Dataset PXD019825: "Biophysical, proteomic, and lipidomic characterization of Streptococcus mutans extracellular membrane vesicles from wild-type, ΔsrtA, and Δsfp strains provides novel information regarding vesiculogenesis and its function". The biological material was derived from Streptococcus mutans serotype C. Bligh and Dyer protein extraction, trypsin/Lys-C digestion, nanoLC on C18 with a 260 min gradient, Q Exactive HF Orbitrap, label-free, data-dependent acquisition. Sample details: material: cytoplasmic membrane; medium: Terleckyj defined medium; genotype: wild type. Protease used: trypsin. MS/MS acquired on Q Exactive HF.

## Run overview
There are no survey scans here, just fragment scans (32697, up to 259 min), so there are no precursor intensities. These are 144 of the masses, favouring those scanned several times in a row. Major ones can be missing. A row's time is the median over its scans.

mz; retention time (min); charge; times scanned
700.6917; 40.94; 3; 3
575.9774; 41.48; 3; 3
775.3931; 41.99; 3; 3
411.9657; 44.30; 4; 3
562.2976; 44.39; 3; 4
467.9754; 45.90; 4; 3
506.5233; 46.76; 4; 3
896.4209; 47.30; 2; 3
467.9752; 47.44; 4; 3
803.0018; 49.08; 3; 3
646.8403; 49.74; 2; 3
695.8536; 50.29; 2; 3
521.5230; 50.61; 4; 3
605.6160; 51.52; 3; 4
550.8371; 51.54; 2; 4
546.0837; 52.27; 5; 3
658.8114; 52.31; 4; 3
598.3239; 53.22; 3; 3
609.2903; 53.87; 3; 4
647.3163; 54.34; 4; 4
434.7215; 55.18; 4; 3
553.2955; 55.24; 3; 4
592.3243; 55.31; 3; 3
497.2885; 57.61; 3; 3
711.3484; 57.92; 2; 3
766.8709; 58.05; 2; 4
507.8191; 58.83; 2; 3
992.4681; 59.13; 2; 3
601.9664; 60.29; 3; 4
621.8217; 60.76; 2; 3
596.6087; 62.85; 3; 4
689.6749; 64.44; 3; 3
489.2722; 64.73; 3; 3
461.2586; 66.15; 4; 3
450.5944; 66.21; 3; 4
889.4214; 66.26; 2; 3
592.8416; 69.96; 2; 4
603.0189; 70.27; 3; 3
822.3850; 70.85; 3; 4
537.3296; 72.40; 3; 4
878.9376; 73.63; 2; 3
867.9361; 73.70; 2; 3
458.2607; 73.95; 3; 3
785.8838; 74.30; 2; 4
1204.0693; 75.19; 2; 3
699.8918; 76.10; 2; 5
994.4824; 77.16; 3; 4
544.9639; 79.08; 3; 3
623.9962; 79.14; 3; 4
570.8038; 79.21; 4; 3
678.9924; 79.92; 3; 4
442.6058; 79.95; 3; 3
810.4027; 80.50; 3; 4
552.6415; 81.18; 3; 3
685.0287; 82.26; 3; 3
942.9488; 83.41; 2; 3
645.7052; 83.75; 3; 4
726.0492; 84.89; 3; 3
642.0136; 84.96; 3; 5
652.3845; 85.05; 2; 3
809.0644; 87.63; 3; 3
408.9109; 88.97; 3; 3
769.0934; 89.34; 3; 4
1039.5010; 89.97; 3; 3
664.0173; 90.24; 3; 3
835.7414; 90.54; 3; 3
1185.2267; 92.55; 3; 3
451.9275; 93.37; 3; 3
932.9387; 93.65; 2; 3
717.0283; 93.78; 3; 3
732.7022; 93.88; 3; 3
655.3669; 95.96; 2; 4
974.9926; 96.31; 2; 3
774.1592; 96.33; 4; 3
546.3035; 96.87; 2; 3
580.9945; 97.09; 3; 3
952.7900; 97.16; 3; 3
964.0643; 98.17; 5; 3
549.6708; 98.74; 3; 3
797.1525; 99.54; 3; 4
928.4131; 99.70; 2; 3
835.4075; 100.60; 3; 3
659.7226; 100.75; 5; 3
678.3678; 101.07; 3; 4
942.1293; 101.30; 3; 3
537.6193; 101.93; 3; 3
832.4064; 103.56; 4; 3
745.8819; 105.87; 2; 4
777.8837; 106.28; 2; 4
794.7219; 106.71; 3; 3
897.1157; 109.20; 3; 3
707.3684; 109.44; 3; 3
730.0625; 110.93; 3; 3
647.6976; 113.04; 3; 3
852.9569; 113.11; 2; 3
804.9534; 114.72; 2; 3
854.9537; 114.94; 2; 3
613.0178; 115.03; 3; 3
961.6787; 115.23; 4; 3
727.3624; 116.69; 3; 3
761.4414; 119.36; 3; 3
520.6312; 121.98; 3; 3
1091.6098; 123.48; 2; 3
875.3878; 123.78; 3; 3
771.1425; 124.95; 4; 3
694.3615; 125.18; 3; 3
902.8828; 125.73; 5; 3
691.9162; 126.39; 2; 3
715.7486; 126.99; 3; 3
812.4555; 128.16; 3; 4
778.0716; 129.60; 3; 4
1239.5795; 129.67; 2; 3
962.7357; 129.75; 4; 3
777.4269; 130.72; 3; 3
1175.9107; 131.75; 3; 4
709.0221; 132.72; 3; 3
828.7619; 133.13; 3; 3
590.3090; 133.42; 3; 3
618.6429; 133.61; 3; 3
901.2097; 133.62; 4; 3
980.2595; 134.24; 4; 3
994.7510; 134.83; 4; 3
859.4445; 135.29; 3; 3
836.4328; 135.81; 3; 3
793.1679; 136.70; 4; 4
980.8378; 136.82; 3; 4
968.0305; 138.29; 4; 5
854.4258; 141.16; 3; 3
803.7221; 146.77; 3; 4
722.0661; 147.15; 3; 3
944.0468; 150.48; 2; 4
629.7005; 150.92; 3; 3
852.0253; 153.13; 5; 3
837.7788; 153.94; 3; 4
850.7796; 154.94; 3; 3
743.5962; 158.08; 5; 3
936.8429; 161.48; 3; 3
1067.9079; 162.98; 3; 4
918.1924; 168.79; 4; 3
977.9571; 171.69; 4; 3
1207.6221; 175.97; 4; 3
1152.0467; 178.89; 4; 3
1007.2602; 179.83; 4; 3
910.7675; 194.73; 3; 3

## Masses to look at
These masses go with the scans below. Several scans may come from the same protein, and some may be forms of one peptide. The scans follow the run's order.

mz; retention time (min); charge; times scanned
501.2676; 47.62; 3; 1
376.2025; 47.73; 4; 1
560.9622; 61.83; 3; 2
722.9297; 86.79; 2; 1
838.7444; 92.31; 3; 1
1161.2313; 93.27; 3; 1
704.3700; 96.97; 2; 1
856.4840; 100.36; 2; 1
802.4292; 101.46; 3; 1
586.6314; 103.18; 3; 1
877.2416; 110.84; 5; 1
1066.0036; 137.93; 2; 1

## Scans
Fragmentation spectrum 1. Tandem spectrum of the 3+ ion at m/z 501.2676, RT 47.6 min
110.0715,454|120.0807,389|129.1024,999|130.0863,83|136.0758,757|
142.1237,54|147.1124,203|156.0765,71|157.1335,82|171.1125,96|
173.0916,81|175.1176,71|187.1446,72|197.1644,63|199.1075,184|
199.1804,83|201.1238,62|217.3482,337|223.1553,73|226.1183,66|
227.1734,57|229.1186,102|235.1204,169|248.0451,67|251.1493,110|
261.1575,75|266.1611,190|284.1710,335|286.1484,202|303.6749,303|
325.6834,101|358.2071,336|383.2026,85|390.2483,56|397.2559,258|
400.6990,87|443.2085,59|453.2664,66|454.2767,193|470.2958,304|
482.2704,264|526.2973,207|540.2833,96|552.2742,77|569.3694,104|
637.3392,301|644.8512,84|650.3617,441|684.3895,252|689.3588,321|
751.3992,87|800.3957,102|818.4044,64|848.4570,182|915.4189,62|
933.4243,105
Sequence: KLLDVDEYELHK
Assignment confidence: near certain
Peak annotations: 110.0715 is imm(H), 129.1024 is y1-H2O, 130.0863 is y1-NH3, 136.0758 is imm(Y), 147.1124 is y1, 266.1611 is y2-H2O, 284.1710 is y2, 397.2559 is y3, 400.6990 is y6-H2O++, 453.2664 is b4-NH3, 470.2958 is b4, 526.2973 is y4, 569.3694 is b5, 684.3895 is b6, 689.3588 is y5, 751.3992 is prec++, 800.3957 is y6-H2O, 818.4044 is y6, 915.4189 is y7-H2O, 933.4243 is y7

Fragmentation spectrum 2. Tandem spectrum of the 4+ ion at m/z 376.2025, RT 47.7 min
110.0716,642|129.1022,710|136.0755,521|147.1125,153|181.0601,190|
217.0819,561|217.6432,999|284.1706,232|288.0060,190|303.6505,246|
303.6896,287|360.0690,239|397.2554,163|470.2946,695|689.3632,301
The same neutral mass as scan 1, in a different charge state and at about the same time. The peaks in common include scan 1's b4, y1, y2, y3 and y5.
Sequence: KLLDVDEYELHK
Assignment confidence: very likely
Peak annotations: 110.0716 is imm(H), 129.1022 is y1-H2O, 136.0755 is imm(Y), 147.1125 is y1, 284.1706 is y2, 397.2554 is y3, 470.2946 is b4, 689.3632 is y5

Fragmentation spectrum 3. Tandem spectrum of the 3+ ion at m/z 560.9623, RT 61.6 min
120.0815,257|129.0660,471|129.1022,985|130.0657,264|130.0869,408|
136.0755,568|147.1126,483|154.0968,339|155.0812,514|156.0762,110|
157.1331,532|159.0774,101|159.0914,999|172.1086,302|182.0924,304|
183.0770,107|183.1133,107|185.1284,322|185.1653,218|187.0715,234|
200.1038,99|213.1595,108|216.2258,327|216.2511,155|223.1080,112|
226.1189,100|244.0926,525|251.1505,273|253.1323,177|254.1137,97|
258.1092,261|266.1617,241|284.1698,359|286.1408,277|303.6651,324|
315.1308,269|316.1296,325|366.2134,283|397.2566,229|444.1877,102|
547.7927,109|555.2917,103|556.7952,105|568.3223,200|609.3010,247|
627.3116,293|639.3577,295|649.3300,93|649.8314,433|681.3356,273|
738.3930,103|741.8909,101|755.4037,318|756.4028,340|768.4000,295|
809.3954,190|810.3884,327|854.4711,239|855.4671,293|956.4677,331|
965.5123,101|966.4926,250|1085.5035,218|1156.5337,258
Sequence: QAALWEQVKDDLHK
Assignment confidence: near certain
Peak annotations: 129.1022 is y1-H2O, 130.0869 is y1-NH3, 147.1126 is y1, 159.0914 is imm(W), 172.1086 is a2, 182.0924 is b2-H2O, 183.0770 is b2-NH3, 200.1038 is b2, 253.1323 is b3-H2O, 254.1137 is b3-NH3, 266.1617 is y2-H2O, 284.1698 is y2, 366.2134 is b4-H2O, 397.2566 is y3, 444.1877 is internal-WEQ, 555.2917 is prec-NH3+++, 609.3010 is y5-H2O, 627.3116 is y5, 649.3300 is y10++, 681.3356 is b6-H2O, 755.4037 is y6, 768.4000 is y13-NH3++, 809.3954 is b7-H2O, 810.3884 is b7-NH3, 854.4711 is y7, 965.5123 is y8-NH3

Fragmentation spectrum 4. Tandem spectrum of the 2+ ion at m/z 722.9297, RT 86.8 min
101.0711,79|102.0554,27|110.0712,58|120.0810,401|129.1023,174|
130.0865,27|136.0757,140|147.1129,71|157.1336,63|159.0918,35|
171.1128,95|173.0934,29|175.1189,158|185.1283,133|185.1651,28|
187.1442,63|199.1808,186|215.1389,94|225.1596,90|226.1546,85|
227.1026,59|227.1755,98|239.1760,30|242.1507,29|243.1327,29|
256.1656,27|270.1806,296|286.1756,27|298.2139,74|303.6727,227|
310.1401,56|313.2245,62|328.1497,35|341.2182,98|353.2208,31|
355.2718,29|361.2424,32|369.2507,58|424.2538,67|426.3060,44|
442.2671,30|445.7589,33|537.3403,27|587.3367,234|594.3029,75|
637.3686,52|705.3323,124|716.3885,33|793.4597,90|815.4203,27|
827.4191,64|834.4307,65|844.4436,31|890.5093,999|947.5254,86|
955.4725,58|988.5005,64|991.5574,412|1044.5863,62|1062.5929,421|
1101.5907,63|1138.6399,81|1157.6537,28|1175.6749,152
Sequence: LGVLATPGVSYLVR
Assignment confidence: near certain
Peak annotations: 136.0757 is imm(Y), 157.1336 is internal-LA-CO, 171.1128 is b2, 173.0934 is internal-AT, 175.1189 is y1, 185.1283 is internal-LA, 270.1806 is b3, 286.1756 is internal-LAT, 341.2182 is internal-GVLA, 445.7589 is y8++, 537.3403 is b6-H2O, 637.3686 is y5, 793.4597 is y7, 890.5093 is y8, 991.5574 is y9, 1044.5863 is y10-H2O, 1062.5929 is y10, 1175.6749 is y11
Another precursor seems to contribute: LIALAYNSEAFQQEPETLK [z=3] - 147.1129 is y1, 227.1755 is b2, 298.2139 is b3, 361.2424 is y3, 587.3367 is y5, 844.4436 is y7

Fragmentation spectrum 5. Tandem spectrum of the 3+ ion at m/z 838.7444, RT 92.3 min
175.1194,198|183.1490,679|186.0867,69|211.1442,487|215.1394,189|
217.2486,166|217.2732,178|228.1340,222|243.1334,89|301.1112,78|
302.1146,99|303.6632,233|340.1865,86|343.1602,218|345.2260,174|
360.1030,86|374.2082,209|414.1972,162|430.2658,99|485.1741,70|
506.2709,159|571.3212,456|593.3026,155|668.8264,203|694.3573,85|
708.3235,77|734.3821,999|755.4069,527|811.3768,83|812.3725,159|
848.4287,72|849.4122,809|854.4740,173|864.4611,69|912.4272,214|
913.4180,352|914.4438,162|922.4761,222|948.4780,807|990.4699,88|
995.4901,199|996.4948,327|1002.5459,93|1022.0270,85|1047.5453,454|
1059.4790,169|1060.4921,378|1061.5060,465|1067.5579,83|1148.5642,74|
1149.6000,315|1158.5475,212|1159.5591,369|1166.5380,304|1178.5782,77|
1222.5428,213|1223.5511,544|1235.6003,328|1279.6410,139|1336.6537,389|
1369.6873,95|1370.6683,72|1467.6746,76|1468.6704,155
Sequence: EDDLPRPSAQGLGMVVDYPEGLR
Assignment confidence: near certain
Peak annotations: 175.1194 is y1, 228.1340 is internal-GLG, 345.2260 is y3, 360.1030 is b3, 571.3212 is y5, 668.8264 is b13++, 694.3573 is y13-H2O++, 708.3235 is b6-H2O, 734.3821 is y6, 849.4122 is y7, 948.4780 is y8, 1047.5453 is y9, 1166.5380 is b11, 1178.5782 is y10, 1235.6003 is y11, 1279.6410 is b12, 1336.6537 is b13, 1467.6746 is b14
Another precursor seems to contribute: ELPIYFTAM(ox)SPSFR [z=2] - 243.1334 is b2, 340.1865 is b3, 506.2709 is y4, 593.3026 is y5, 811.3768 is y7, 912.4272 is y8

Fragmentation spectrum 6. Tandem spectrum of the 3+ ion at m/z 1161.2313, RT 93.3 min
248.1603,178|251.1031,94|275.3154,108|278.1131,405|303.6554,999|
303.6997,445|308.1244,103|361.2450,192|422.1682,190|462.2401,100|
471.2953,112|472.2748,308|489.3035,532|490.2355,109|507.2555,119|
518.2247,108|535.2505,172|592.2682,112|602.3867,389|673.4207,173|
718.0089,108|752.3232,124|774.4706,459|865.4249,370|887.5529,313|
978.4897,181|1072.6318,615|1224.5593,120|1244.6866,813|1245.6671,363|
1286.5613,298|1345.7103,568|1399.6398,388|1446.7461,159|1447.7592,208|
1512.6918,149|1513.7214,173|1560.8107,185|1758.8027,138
Sequence: SGYNLGGEQSGHVIIMDYNTTGDGQLTAIQLTK
Assignment confidence: near certain
Peak annotations: 248.1603 is y2, 278.1131 is internal-YN, 308.1244 is b3, 361.2450 is y3, 422.1682 is b4, 471.2953 is y4-H2O, 472.2748 is y4-NH3, 489.3035 is y4, 507.2555 is a5, 518.2247 is b5-NH3, 535.2505 is b5, 592.2682 is b6, 602.3867 is y5, 673.4207 is y6, 774.4706 is y7, 887.5529 is y8, 1072.6318 is y10, 1244.6866 is y12, 1286.5613 is b13, 1345.7103 is y13, 1399.6398 is b14, 1560.8107 is y15, 1758.8027 is b17

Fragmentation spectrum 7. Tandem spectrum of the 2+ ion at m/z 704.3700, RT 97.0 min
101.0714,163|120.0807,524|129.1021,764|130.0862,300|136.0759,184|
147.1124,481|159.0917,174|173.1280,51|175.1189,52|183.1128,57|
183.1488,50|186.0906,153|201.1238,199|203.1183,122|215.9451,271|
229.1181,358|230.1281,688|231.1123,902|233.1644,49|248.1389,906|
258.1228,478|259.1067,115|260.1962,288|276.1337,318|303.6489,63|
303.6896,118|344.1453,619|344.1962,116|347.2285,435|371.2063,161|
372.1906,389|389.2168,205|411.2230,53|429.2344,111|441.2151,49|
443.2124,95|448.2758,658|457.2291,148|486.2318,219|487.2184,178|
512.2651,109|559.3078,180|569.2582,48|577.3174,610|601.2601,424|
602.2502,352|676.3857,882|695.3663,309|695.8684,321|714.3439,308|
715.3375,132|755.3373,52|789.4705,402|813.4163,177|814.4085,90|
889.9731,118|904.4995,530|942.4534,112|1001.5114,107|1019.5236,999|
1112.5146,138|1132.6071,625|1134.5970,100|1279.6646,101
Sequence: QFLDDIVETSLK
Assignment confidence: near certain
Peak annotations: 101.0714 is a1, 120.0807 is imm(F), 129.1021 is y1-H2O, 130.0862 is y1-NH3, 147.1124 is y1, 173.1280 is internal-SL-CO, 183.1128 is internal-SL-H2O, 201.1238 is internal-SL, 229.1181 is internal-LD, 248.1389 is a2, 258.1228 is b2-H2O, 259.1067 is b2-NH3, 260.1962 is y2, 276.1337 is b2, 344.1453 is internal-LDD, 347.2285 is y3, 371.2063 is b3-H2O, 372.1906 is b3-NH3, 389.2168 is b3, 443.2124 is internal-DDIV, 448.2758 is y4, 457.2291 is internal-LDDI, 486.2318 is b4-H2O, 487.2184 is b4-NH3, 559.3078 is y5-H2O, 577.3174 is y5, 601.2601 is b5-H2O, 602.2502 is b5-NH3, 676.3857 is y6, 695.3663 is prec-H2O++, 695.8684 is prec-H2O++ isotope, 714.3439 is b6-H2O, 789.4705 is y7, 813.4163 is b7-H2O, 904.4995 is y8, 942.4534 is b8-H2O, 1001.5114 is y9-H2O, 1019.5236 is y9, 1132.6071 is y10, 1279.6646 is y11

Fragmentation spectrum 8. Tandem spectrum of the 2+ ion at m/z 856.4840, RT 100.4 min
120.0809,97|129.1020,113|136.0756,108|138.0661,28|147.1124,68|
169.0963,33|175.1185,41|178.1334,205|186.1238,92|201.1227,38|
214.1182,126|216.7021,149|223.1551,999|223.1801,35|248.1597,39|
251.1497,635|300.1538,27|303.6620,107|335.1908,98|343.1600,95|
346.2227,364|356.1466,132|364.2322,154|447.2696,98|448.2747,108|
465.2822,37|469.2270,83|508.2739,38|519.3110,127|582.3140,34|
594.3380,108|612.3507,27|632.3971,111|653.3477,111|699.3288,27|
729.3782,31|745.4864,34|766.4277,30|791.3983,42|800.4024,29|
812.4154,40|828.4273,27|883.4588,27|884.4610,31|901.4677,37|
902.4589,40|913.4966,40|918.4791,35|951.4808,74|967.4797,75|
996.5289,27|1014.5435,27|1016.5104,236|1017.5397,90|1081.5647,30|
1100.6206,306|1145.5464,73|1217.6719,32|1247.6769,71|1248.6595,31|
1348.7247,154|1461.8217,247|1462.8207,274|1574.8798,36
Sequence: HIITFPEEILALSTK
Assignment confidence: near certain
Peak annotations: 120.0809 is imm(F), 129.1020 is y1-H2O, 147.1124 is y1, 201.1227 is internal-LS, 223.1551 is a2, 248.1597 is y2, 251.1497 is b2, 335.1908 is y3, 346.2227 is b3-H2O, 356.1466 is internal-PEE, 364.2322 is b3, 447.2696 is b4-H2O, 448.2747 is y4, 465.2822 is b4, 469.2270 is internal-PEEI, 519.3110 is y5, 582.3140 is internal-PEEIL, 594.3380 is b5-H2O, 612.3507 is b5, 632.3971 is y6, 653.3477 is internal-PEEILA, 745.4864 is y7, 967.4797 is b8, 1100.6206 is y10, 1247.6769 is y11, 1348.7247 is y12, 1461.8217 is y13, 1462.8207 is y13 isotope, 1574.8798 is y14

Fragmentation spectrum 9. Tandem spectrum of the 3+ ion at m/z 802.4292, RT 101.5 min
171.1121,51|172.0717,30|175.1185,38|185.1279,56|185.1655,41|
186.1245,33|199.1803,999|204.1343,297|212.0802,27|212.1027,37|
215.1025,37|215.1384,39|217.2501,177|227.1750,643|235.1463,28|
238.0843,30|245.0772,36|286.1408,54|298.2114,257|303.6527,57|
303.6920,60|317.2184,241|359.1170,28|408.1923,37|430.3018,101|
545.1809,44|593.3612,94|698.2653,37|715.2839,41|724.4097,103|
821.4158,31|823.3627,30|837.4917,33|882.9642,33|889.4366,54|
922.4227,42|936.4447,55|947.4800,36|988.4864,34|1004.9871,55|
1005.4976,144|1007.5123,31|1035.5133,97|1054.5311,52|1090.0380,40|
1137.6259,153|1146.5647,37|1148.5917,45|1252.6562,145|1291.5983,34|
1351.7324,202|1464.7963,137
Sequence: LIAVDENGEIVDGDKIMYIIGK
Assignment confidence: near certain
Peak annotations: 171.1121 is internal-AV, 172.0717 is internal-NG, 185.1279 is internal-IA, 186.1245 is y2-H2O, 199.1803 is a2, 204.1343 is y2, 215.1025 is internal-VD, 227.1750 is b2, 245.0772 is internal-DE, 286.1408 is internal-AVD, 298.2114 is b3, 317.2184 is y3, 359.1170 is internal-DEN, 408.1923 is internal-IMY, 430.3018 is y4, 593.3612 is y5, 724.4097 is y6, 837.4917 is y7, 882.9642 is y16++, 947.4800 is y17++, 988.4864 is b18++, 1004.9871 is y18++, 1054.5311 is b10, 1090.0380 is y20++, 1137.6259 is y10, 1252.6562 is y11, 1351.7324 is y12, 1464.7963 is y13

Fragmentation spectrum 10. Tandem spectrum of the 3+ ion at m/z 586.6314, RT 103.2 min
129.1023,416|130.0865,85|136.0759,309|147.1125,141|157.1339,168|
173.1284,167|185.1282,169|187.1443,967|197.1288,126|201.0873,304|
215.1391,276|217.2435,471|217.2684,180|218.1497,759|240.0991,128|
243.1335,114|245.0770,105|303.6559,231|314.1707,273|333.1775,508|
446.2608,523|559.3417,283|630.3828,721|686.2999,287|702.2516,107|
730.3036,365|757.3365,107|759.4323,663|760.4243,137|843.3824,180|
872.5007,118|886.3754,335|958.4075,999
Sequence: LADEQEAEIEALLDAK
Assignment confidence: near certain
Peak annotations: 129.1023 is y1-H2O, 130.0865 is y1-NH3, 147.1125 is y1, 157.1339 is a2, 185.1282 is b2, 201.0873 is internal-EA, 215.1391 is internal-EI-CO, 218.1497 is y2, 243.1335 is internal-EI, 245.0770 is internal-DE, 314.1707 is internal-AEI, 333.1775 is y3, 446.2608 is y4, 559.3417 is y5, 630.3828 is y6, 686.2999 is b6, 757.3365 is b7, 759.4323 is y7, 872.5007 is y8, 886.3754 is b8

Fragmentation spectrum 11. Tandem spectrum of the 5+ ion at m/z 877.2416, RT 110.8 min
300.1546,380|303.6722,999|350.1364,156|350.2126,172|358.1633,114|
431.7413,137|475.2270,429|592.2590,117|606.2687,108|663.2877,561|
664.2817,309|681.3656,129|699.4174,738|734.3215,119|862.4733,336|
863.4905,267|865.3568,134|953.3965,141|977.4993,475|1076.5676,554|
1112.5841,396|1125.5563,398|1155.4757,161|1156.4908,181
Sequence: LADEQEAEIEALLDAKEDDLPRPSAQGLGMVVDYPEGLRK isolated at M+1
Assignment confidence: toss-up
Peak annotations: 300.1546 is b3, 350.2126 is y6++, 431.7413 is y7++, 699.4174 is y6, 862.4733 is y7, 977.4993 is y8, 1076.5676 is y9

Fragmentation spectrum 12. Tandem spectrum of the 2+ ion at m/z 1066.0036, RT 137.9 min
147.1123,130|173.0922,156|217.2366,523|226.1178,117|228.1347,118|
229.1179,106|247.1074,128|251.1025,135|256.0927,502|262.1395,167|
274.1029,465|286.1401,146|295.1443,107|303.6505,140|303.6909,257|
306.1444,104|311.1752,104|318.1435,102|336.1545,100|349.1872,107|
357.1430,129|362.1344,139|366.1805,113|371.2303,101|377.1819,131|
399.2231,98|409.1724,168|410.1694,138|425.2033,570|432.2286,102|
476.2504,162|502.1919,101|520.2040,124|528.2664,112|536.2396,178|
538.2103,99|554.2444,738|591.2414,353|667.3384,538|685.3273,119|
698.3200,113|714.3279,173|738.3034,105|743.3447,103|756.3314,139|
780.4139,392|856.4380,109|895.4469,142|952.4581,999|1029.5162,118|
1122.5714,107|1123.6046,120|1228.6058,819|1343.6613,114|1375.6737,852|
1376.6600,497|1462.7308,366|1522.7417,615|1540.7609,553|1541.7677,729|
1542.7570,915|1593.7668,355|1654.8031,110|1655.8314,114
Sequence: ASDYTAFFYLGDLIEYDK
Assignment confidence: near certain
Peak annotations: 147.1123 is y1, 173.0922 is internal-TA, 229.1179 is internal-DL, 256.0927 is b3-H2O, 262.1395 is y2, 274.1029 is b3, 286.1401 is internal-LGD, 295.1443 is internal-FF, 318.1435 is internal-YTA-H2O, 336.1545 is internal-YTA, 366.1805 is internal-AFF, 399.2231 is internal-LGDL, 425.2033 is y3, 520.2040 is b5-H2O, 536.2396 is y4-H2O, 538.2103 is b5, 554.2444 is y4, 591.2414 is b6-H2O, 738.3034 is b7-H2O, 780.4139 is y6, 895.4469 is y7, 952.4581 is y8, 1228.6058 is y10, 1375.6737 is y11, 1522.7417 is y12, 1593.7668 is y13

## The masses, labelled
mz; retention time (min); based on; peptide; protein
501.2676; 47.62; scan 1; KLLDVDEYELHK; SMU_1781
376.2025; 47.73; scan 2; KLLDVDEYELHK; SMU_1781
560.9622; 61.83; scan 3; QAALWEQVKDDLHK; pstB2
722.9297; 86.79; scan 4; LGVLATPGVSYLVR; glmM
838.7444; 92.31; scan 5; EDDLPRPSAQGLGMVVDYPEGLR; glmM
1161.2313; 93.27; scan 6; SGYNLGGEQSGHVIIMDYNTTGDGQLTAIQLTK; glmM
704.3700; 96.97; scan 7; QFLDDIVETSLK; pstB2
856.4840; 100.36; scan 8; HIITFPEEILALSTK; pstB2
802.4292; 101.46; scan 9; LIAVDENGEIVDGDKIMYIIGK; glmM
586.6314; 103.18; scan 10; LADEQEAEIEALLDAK; glmM
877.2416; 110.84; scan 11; LADEQEAEIEALLDAKEDDLPRPSAQGLGMVVDYPEGLRK isolated at M+1 (uncertain); glmM, if the peptide is right
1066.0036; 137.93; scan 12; ASDYTAFFYLGDLIEYDK; pstB2

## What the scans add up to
- Scans 3, 7, 8 and 12: 4 peptides of Phosphate import ATP-binding protein PstB 2 (pstB2, Q8DU23). These scans cover residues 10-24, 134-159 and 228-245 of its 267 residues.
- Scans 4, 5, 6, 9 and 10: 5 peptides of Phosphoglucosamine mutase (glmM, Q8DTC6). These scans cover residues 75-88, 120-158, 246-267 and 318-350 of its 449 residues. Scan 11 may belong here too.